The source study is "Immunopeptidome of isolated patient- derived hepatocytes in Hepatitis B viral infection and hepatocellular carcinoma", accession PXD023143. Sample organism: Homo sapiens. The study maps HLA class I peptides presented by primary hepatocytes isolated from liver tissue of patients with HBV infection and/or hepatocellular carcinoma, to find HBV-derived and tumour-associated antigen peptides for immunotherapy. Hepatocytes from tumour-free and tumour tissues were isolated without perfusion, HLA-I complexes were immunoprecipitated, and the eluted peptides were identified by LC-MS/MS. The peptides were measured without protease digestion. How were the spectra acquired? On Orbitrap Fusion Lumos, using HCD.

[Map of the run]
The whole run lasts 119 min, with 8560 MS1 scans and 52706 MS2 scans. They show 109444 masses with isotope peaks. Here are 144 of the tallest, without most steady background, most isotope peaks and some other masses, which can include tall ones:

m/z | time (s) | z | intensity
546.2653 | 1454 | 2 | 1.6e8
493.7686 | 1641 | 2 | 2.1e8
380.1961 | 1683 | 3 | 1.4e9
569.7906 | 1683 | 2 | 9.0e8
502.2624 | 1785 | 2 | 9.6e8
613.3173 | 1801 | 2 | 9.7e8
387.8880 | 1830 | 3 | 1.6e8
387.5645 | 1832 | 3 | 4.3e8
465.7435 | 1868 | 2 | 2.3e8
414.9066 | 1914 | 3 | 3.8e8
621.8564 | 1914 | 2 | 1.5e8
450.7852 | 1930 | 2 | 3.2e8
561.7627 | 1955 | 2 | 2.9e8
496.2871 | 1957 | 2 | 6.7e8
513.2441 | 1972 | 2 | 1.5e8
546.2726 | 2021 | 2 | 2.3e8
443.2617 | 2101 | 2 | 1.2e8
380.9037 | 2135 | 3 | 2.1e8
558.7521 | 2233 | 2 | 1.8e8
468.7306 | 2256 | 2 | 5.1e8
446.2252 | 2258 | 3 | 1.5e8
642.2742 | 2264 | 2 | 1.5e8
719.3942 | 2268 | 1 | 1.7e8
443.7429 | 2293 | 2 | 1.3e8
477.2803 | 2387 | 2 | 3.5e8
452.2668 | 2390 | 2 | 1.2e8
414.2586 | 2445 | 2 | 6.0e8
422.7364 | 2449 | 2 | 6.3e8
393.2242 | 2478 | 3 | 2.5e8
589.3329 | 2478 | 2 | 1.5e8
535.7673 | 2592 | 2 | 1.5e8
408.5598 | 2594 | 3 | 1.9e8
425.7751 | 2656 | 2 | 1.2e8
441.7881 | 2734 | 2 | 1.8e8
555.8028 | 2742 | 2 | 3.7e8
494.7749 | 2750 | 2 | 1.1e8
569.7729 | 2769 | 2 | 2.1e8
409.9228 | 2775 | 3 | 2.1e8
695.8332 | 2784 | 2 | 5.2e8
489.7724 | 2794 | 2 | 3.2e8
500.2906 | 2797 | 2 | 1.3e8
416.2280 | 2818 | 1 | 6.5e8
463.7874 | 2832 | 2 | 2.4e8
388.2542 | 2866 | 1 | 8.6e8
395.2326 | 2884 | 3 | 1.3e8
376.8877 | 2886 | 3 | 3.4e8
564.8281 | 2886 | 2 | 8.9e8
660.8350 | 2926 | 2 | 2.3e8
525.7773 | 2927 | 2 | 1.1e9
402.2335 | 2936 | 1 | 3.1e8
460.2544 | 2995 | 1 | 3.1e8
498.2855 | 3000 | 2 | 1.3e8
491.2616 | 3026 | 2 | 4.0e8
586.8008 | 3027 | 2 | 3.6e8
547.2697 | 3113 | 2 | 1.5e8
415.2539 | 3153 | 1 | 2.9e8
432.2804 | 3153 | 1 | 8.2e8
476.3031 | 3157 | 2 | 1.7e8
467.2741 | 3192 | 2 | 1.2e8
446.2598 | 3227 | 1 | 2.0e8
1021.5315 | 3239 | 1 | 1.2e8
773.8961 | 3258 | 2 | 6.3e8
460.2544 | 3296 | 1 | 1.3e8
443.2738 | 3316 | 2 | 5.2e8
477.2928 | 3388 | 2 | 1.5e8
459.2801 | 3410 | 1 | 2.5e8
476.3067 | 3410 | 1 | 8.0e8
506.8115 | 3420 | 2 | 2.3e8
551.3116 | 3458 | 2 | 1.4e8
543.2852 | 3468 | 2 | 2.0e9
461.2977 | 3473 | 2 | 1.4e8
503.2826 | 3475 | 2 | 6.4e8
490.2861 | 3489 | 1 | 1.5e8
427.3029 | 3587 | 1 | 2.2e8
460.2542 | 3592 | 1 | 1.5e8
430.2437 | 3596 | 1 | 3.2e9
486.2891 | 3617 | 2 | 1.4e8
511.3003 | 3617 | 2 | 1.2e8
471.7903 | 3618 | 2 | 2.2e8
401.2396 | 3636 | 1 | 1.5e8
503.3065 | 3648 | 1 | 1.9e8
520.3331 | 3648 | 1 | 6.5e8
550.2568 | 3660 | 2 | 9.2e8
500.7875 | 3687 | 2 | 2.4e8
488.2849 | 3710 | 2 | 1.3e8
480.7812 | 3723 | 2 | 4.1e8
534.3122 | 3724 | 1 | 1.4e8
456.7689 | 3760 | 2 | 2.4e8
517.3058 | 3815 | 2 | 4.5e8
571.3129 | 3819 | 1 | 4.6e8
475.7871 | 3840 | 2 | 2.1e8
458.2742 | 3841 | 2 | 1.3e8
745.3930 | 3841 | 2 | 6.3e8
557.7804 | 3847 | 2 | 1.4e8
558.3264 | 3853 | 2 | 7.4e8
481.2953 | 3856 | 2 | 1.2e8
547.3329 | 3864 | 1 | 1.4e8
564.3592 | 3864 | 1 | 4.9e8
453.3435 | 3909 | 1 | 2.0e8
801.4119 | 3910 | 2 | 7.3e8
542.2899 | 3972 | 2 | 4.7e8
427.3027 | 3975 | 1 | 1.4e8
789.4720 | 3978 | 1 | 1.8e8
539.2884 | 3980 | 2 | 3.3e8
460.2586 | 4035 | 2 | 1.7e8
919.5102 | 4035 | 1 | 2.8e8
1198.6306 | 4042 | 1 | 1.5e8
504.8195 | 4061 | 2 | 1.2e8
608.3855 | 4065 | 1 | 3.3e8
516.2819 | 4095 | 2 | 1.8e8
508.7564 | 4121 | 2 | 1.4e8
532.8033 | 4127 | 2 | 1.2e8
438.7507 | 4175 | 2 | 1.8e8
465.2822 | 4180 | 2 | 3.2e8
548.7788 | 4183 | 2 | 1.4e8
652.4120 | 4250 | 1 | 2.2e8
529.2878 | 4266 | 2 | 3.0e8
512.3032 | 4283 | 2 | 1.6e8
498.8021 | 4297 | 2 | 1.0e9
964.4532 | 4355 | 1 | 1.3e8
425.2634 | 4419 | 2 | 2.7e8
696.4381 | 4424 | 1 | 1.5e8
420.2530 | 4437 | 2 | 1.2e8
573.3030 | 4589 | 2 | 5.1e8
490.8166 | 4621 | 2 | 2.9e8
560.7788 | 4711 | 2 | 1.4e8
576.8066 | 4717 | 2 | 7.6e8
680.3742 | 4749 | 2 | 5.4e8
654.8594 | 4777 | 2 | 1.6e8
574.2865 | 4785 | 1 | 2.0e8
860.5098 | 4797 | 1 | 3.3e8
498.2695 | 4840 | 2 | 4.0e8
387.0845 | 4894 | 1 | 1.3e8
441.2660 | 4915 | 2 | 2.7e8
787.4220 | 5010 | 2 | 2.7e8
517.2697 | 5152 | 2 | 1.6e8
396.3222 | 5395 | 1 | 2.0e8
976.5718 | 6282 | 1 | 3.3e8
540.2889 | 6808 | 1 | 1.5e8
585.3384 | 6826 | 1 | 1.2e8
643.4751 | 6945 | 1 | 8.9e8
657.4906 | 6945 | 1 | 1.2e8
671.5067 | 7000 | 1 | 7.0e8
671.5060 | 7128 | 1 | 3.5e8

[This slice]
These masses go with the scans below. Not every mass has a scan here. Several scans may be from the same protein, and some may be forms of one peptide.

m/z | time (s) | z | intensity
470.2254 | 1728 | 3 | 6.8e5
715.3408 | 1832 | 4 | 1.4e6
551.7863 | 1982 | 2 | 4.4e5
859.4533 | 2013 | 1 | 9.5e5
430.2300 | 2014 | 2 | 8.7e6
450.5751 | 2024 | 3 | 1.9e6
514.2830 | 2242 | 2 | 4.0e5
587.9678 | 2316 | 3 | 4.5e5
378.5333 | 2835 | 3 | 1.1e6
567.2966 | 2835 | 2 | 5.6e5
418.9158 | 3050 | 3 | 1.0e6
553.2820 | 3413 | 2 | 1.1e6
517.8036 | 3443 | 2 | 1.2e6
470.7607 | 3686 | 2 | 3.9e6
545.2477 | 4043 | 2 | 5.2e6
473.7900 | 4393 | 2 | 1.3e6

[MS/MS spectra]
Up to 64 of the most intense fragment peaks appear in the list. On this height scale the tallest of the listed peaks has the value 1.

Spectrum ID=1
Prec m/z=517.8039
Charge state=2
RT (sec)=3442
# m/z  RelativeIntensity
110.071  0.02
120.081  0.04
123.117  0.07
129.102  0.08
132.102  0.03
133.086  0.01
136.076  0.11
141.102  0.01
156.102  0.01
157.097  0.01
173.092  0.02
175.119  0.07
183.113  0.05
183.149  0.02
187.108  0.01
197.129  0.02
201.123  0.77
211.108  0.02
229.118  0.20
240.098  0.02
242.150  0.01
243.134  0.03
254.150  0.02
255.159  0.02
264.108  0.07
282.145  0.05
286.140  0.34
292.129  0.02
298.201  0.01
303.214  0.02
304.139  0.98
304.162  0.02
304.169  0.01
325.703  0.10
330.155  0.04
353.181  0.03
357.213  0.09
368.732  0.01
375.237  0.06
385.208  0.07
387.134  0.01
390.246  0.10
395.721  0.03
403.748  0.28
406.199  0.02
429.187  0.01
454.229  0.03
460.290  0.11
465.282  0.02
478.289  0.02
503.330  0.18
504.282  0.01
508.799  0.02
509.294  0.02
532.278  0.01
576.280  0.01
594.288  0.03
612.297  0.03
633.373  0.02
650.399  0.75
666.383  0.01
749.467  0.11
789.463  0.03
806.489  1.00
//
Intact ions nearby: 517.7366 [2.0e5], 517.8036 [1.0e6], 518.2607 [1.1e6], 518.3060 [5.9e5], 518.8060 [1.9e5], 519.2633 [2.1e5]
Marked peaks: 120.081 imm F, 129.102 internal GV-CO, 157.097 internal GV, 175.119 y1+, 201.123 a2+, 211.108 b2-H2O+, 229.118 b2+, 286.140 b3+, 303.214 y2+, 325.703 y5++, 357.213 a4+, 375.237 y6++, 385.208 b4+, 390.246 y3+, 403.748 y7++, 460.290 y8++, 503.330 y4+, 504.282 a5+, 508.799 p-H2O++, 509.294 p-NH3++, 532.278 b5+, 633.373 y5-NH3+, 650.399 y5+, 749.467 y6+, 789.463 y7-NH3+, 806.489 y7+
Peptide call: DIGVFLSKR
Match confidence: confident, 99%
Alternatives: n/a

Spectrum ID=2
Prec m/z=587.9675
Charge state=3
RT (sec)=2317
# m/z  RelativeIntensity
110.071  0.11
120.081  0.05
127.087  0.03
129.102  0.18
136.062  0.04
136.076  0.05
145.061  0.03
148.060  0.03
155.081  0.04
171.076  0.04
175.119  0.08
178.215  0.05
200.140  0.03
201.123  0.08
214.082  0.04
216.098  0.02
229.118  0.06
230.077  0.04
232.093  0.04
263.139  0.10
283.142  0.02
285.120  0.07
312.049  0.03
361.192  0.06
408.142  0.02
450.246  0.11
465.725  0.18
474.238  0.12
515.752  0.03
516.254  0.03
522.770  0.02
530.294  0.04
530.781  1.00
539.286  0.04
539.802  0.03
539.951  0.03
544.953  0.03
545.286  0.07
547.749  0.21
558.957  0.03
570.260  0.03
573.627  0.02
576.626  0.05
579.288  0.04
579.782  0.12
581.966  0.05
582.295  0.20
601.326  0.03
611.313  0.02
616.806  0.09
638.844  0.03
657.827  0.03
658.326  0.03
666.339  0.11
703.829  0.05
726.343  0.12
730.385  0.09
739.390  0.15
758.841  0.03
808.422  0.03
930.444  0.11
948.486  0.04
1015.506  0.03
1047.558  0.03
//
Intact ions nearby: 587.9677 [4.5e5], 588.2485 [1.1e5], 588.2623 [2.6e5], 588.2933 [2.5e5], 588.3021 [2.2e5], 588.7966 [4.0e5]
Marked peaks: 110.071 imm H, 120.081 imm F, 145.061 b2+, 148.060 y1+, 214.082 b3-H2O+, 216.098 internal GSA, 232.093 b3+, 285.120 y2+, 530.294 b6+, 539.951 y15+++, 558.957 y16+++, 581.966 p-H2O+++, 582.295 p-NH3+++, 601.326 b7+, 616.806 y11++, 657.827 y12-NH3++, 658.326 y12-NH3++ isotope, 666.339 y12++, 730.385 y13++, 739.390 b15++
Peptide call: SGSAKVAFSAIRSTNHE
Match confidence: confident, 98%
Alternatives: n/a

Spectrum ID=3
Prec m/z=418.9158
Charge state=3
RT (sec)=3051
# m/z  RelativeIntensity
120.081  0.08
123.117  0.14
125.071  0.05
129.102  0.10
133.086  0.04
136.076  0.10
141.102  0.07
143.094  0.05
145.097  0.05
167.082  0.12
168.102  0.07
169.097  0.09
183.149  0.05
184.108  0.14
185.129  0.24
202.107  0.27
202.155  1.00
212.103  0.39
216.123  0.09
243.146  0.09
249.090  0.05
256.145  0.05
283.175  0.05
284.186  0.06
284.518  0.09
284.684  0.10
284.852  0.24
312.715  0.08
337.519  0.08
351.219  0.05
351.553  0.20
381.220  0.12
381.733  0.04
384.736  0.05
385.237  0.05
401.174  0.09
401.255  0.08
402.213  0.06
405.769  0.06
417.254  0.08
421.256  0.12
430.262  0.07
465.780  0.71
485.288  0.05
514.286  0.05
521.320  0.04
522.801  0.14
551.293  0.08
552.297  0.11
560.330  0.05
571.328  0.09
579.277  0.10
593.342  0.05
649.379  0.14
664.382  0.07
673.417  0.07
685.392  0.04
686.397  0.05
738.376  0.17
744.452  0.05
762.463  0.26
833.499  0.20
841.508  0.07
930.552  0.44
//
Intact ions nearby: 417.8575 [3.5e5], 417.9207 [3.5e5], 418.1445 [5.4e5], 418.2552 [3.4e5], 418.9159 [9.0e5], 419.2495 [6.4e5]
Marked peaks: 120.081 imm F, 183.149 a2+, 381.220 y10+++, 381.733 y6++, 417.254 y7++, 465.780 y8++, 514.286 y9-NH3++, 521.320 y4+, 522.801 y9++, 560.330 internal QRFK, 571.328 y10++, 649.379 y5+, 762.463 y6+, 833.499 y7+, 930.552 y8+
Peptide call: LPNPALQRFKA
Match confidence: confident, 99%
Alternatives: n/a

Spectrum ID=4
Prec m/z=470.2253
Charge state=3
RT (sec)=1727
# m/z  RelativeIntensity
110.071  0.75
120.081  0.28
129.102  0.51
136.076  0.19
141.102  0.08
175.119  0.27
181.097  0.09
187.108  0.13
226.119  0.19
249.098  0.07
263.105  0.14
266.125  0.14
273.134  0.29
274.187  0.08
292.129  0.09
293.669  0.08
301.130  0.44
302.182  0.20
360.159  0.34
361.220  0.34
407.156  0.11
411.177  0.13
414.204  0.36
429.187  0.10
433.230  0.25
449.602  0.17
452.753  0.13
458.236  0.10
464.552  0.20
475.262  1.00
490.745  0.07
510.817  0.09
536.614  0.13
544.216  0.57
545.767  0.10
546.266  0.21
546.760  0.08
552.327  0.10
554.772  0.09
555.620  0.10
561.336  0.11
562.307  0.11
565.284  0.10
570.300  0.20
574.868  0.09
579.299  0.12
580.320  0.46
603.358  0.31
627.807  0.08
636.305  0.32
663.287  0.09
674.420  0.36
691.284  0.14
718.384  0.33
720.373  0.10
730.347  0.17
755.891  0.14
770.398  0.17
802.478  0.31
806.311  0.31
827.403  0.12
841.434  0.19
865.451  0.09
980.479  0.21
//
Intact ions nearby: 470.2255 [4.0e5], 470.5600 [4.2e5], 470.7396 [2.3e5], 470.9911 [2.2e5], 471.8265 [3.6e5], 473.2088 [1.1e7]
Marked peaks: 110.071 imm H, 120.081 imm F, 136.076 imm Y, 175.119 y1+, 187.108 internal SV, 273.134 a2+, 274.187 y2+, 292.129 internal YQ, 293.669 y5-NH3++, 301.130 b2+, 302.182 y5++, 361.220 y3+, 407.156 internal YQD, 411.177 b3-H2O+, 429.187 b3+, 433.230 y7++, 458.236 y4-NH3+, 464.552 p-NH3+++, 475.262 y4+, 490.745 y8++, 544.216 b4+, 545.767 y9-H2O++, 554.772 y9++, 603.358 y5+, 636.305 y10++, 663.287 a5+, 691.284 b5+, 718.384 y6+, 806.311 b6+, 865.451 y7+, 980.479 y8+
Peptide call: HYQDFDKNSVR
Match confidence: confident, 99%
Alternatives: n/a

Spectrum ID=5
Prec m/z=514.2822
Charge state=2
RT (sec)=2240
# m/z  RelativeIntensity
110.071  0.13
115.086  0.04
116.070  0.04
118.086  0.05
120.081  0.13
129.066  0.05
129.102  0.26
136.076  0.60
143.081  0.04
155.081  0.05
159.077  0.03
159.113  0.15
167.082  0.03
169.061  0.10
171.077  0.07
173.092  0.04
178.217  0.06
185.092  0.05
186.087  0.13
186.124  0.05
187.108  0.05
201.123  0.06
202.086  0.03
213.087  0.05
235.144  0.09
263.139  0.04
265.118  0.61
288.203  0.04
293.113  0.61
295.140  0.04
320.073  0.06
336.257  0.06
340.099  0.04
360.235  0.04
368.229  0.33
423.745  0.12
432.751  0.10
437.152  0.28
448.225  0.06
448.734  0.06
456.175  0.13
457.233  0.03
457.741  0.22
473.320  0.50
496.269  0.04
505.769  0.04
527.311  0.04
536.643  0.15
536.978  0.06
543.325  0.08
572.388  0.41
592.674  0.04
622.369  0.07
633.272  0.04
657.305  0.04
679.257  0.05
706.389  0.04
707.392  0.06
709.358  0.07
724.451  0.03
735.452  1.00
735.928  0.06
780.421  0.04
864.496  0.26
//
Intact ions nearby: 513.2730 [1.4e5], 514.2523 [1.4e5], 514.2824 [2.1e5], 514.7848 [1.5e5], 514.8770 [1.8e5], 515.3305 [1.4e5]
Marked peaks: 136.076 imm Y, 186.124 internal GK, 235.144 internal YV-CO, 263.139 internal YV, 265.118 a2+, 288.203 y2+, 293.113 b2+, 368.229 y6++, 423.745 y7-H2O++, 432.751 y7++, 448.734 b7++, 456.175 b3+, 473.320 y4+, 505.769 p-NH3++, 572.388 y5+, 735.452 y6+, 864.496 y7+
Peptide call: YEYVGKRI
Match confidence: confident, 99%
Alternatives: n/a

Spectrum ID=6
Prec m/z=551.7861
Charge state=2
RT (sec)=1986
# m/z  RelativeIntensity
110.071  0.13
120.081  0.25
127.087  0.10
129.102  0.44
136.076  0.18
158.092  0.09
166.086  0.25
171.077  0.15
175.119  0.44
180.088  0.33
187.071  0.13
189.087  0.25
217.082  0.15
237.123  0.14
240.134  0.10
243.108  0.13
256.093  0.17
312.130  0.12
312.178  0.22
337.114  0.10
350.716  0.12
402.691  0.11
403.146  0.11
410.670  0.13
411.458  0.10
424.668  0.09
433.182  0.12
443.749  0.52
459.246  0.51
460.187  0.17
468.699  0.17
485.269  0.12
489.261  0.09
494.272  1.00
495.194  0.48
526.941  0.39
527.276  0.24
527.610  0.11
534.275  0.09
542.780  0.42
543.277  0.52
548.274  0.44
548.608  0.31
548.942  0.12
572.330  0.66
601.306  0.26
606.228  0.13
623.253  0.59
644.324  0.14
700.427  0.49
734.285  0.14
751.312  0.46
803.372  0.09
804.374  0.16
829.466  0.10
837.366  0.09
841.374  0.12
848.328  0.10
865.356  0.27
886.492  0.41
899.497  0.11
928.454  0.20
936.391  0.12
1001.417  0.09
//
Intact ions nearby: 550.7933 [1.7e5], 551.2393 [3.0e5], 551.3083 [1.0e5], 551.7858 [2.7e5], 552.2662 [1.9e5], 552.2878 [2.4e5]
Marked peaks: 110.071 imm H, 120.081 imm F, 158.092 y1-NH3+, 175.119 y1+, 187.071 internal GE, 189.087 a2+, 217.082 b2+, 256.093 b3-H2O+, 312.178 y2+, 350.716 y5++, 403.146 b4+, 443.749 y7++, 459.246 y3+, 485.269 y8-H2O++, 494.272 y8++, 542.780 p-H2O++, 543.277 p-NH3++, 572.330 y4+, 644.324 b6+, 700.427 y5+, 829.466 y6+, 886.492 y7+, 928.454 b8+
Peptide call: DTGEKLFHR
Match confidence: confident, 99%
Alternatives: n/a

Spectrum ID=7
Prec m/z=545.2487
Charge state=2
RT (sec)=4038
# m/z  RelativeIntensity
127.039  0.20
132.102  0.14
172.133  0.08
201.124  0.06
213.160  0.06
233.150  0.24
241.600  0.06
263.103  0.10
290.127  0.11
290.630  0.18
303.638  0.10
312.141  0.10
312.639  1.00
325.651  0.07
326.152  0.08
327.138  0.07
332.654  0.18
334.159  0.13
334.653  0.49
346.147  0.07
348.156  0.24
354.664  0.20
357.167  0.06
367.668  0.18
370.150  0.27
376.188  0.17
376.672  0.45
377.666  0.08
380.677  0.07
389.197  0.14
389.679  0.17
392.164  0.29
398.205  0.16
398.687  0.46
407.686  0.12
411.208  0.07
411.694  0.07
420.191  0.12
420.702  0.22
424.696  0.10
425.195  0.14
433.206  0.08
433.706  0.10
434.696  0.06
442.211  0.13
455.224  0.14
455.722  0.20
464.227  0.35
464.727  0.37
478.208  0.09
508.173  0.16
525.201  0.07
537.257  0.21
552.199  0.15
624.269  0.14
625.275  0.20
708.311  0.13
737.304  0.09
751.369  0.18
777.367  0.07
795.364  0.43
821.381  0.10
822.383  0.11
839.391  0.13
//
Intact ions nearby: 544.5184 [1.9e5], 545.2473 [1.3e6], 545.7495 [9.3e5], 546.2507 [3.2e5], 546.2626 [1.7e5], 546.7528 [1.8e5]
Marked peaks: no ion series assigned
Peptide call: no reliable match

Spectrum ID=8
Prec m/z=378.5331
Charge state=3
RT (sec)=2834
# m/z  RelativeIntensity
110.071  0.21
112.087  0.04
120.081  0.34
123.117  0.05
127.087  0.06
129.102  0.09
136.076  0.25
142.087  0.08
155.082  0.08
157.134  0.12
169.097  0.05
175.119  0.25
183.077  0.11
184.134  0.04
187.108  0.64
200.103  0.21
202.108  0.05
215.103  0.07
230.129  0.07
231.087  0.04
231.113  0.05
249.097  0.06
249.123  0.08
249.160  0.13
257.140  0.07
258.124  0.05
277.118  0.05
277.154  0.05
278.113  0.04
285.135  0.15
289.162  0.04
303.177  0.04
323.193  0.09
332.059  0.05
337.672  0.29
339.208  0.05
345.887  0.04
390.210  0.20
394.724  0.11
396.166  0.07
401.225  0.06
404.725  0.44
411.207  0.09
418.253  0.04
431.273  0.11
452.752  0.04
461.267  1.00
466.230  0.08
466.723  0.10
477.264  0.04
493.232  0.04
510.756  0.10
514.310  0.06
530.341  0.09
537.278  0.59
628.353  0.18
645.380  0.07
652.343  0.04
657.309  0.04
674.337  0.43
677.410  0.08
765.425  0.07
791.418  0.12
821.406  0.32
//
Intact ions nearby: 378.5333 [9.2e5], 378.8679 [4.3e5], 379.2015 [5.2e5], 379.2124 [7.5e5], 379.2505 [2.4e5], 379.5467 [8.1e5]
Marked peaks: 110.071 imm H, 112.087 imm R-NH3, 120.081 imm F, 157.134 a2+, 175.119 y1+, 289.162 y2+, 337.672 y5++, 390.210 y3+, 411.207 y6++, 466.230 y7-H2O++, 466.723 y7-NH3++, 510.756 y8++, 537.278 y4+, 657.309 y5-NH3+, 674.337 y5+, 821.406 y6+
Peptide call: LAQFHFTNR
Match confidence: confident, 99%
Alternatives: n/a

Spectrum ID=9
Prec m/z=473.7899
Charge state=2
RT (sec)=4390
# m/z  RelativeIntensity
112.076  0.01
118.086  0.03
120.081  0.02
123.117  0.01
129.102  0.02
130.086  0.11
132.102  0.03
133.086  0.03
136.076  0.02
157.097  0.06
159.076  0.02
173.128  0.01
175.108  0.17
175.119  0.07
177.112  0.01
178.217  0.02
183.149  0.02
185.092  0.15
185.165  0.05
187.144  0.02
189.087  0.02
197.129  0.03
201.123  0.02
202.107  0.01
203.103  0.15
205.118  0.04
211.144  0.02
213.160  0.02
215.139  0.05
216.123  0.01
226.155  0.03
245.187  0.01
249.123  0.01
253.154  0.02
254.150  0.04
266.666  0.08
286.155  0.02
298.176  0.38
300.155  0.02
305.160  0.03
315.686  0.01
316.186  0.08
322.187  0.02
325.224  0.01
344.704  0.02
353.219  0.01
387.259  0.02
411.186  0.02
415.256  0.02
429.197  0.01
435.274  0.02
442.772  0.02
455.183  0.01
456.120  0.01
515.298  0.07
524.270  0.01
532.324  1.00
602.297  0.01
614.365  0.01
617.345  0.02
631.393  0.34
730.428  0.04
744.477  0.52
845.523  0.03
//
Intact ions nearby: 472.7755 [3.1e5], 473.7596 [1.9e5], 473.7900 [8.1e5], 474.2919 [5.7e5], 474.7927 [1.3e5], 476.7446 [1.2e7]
Marked peaks: 120.081 imm F, 175.108 a2+, 175.119 y1+, 183.149 internal PL-CO, 185.092 b2-H2O+, 185.165 internal LV-CO, 187.144 internal TL-CO, 197.129 internal VP, 203.103 b2+, 211.144 internal PL, 213.160 internal LV, 215.139 internal TL, 266.666 y4++, 298.176 b3-H2O+, 305.160 y2-NH3+, 316.186 b3+, 322.187 y2+, 387.259 a4+, 415.256 b4+, 435.274 y3+, 515.298 y4-NH3+, 532.324 y4+, 614.365 y5-NH3+, 631.393 y5+, 744.477 y6+, 845.523 y7+
Peptide call: TTLVPLFR
Match confidence: confident, 99%
Alternatives: n/a

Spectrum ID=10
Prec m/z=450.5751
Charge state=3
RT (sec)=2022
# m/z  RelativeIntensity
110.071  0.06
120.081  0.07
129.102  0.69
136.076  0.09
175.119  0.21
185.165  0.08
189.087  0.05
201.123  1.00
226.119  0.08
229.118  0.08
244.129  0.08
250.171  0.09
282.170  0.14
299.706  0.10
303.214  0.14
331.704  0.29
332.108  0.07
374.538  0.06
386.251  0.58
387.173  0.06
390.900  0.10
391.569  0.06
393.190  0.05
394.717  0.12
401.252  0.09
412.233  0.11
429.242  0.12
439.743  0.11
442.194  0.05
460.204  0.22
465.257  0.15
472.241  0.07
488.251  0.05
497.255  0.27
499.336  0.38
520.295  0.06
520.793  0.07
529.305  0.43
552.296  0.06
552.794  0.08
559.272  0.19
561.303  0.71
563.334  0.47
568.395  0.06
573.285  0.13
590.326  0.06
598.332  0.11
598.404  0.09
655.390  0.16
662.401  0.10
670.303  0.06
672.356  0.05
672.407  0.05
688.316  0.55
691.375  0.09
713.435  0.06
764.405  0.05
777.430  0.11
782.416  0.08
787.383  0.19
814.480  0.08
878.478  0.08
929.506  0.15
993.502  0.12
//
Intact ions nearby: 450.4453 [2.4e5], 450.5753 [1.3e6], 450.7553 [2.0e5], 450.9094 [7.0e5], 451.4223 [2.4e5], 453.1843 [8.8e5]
Marked peaks: 175.119 y1+, 201.123 a2+, 229.118 b2+, 244.129 internal KD, 250.171 y4-CH4SO++, 282.170 y4++, 299.706 y5-CH4SO++, 303.214 y2+, 331.704 y5++, 332.108 internal DTD, 374.538 y9+++, 386.251 y3-CH4SO+, 412.233 y10+++, 429.242 p-CH4SO+++, 439.743 y7++, 460.204 internal KDTD, 465.257 y8-CH4SO++, 472.241 b4+, 488.251 y8-H2O++, 497.255 y8++, 499.336 y4-CH4SO+, 529.305 y9-CH4SO++, 552.296 y9-H2O++, 552.794 y9-NH3++, 561.303 y9++, 563.334 y4+, 573.285 b5+, 598.404 y5-CH4SO+, 662.401 y5+, 670.303 b6-H2O+, 688.316 b6+, 713.435 y6-CH4SO+, 777.430 y6+, 787.383 b7+, 814.480 y7-CH4SO+, 878.478 y7+, 929.506 y8-CH4SO+, 993.502 y8+
Peptide call: DIKDTDVIM(+15.99)KR
Match confidence: confident, 99%
Alternatives: n/a

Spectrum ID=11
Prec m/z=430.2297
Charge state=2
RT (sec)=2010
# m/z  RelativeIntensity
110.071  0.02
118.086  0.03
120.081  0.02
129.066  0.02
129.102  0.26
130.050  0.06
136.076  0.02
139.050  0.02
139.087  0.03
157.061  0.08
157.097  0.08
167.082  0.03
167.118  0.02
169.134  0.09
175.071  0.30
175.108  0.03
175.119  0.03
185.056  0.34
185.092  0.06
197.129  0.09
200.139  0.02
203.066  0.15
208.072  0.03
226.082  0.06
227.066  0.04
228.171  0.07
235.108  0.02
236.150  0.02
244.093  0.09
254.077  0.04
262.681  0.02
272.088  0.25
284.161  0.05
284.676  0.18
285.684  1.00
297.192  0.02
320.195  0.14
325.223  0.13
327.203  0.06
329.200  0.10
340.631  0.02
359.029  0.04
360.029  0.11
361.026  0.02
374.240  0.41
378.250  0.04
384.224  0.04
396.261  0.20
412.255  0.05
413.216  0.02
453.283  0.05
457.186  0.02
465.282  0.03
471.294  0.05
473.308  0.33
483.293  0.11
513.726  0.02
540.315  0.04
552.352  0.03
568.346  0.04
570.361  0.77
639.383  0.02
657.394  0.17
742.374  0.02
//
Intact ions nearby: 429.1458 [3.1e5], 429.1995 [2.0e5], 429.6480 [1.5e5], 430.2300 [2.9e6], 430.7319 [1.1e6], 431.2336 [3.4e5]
Marked peaks: 118.086 y1+, 129.066 internal AG, 157.097 y2-H2O+, 167.082 internal SP-H2O, 169.134 internal PV-CO, 175.071 a2+, 175.108 y2+, 185.056 b2-H2O+, 185.092 internal SP, 197.129 internal PV, 200.139 internal KA, 203.066 b2+, 228.171 internal VK, 272.088 b3-H2O+, 284.161 internal SPV, 285.684 y6++, 320.195 y7-H2O++, 325.223 internal PVK, 329.200 y7++, 374.240 y4+, 396.261 internal PVKA, 412.255 internal SPVK, 453.283 internal PVKAG, 473.308 y5+, 570.361 y6+, 639.383 y7-H2O+, 657.394 y7+, 742.374 b8+
Peptide call: DSSPVKAGV
Match confidence: confident, 99%
Alternatives: n/a

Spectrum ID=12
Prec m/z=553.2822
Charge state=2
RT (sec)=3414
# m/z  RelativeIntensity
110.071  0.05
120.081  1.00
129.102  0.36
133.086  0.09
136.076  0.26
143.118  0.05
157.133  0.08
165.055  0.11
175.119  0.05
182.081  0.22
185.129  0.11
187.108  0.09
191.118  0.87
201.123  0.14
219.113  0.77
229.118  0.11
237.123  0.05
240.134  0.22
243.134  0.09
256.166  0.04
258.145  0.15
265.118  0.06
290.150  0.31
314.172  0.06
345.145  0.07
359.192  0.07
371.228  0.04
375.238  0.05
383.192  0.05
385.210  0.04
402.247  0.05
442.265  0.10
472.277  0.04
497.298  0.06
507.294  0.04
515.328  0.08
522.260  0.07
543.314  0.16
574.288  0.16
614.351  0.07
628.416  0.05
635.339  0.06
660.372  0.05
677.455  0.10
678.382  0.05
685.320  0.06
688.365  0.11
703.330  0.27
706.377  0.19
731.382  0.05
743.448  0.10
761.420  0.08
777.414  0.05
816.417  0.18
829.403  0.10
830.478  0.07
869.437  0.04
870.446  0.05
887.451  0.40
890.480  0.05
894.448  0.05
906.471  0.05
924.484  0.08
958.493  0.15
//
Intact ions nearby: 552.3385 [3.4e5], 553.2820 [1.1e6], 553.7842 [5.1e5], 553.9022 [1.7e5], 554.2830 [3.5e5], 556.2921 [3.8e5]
Marked peaks: 120.081 imm F, 136.076 imm Y, 157.133 internal AL-CO, 182.081 y1+, 185.129 internal AL, 191.118 a2+, 219.113 b2+, 237.123 internal TY-CO, 240.134 internal EK-H2O, 243.134 internal LE, 256.166 internal AAL, 258.145 internal EK, 265.118 internal TY, 290.150 b3+, 314.172 internal ALE, 345.145 y2+, 359.192 internal EKT, 371.228 internal LEK, 385.210 internal AALE, 442.265 internal ALEK, 472.277 internal LEKT, 522.260 internal EKTY, 574.288 y4+, 660.372 b6+, 685.320 y5-H2O+, 703.330 y5+, 761.420 b7+, 816.417 y6+, 869.437 y7-H2O+, 887.451 y7+, 906.471 b8-H2O+, 924.484 b8+, 958.493 y8+
Peptide call: FAALEKTYY
Match confidence: confident, 99%
Alternatives: n/a

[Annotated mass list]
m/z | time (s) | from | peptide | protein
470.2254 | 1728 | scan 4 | HYQDFDKNSVR | CYP1A2
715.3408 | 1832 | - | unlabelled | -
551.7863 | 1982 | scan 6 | DTGEKLFHR | CWF19L1
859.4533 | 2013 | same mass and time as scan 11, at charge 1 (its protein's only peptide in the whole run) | DSSPVKAGV | IGLC2 (or a close relative) (rests on one peptide)
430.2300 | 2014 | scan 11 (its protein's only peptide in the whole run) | DSSPVKAGV | IGLC2 (or a close relative) (rests on one peptide)
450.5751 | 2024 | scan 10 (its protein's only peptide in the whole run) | DIKDTDVIM(+15.99)KR | CGAS (rests on one peptide)
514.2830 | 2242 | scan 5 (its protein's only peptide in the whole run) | YEYVGKRI | NATD1 (rests on one peptide)
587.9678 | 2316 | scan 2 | SGSAKVAFSAIRSTNHE | CBLN1
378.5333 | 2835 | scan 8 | LAQFHFTNR | PTOV1
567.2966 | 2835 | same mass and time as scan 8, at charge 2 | LAQFHFTNR | PTOV1
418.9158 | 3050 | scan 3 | LPNPALQRFKA | CYP1A2
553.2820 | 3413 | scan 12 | FAALEKTYY | CWF19L1
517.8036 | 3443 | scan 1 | DIGVFLSKR | RBPJ
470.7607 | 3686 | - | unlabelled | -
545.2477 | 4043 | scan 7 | unlabelled | -
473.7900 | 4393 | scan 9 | TTLVPLFR | PTOV1

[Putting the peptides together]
- Scans 3 and 4: 2 peptides of Cytochrome P450 1A2 (CYP1A2, P05177). These scans cover residues 245-255 and 271-281 of its 516 residues.
- Scans 6 and 12: 2 peptides of CWF19-like protein 1 (CWF19L1, Q69YN2). These scans cover residues 194-202 and 472-480 of its 538 residues.
- Scans 8 and 9: 2 peptides of Prostate tumor-overexpressed gene 1 protein (PTOV1, Q86YD1). These scans cover residues 162-170 and 313-320 of its 416 residues.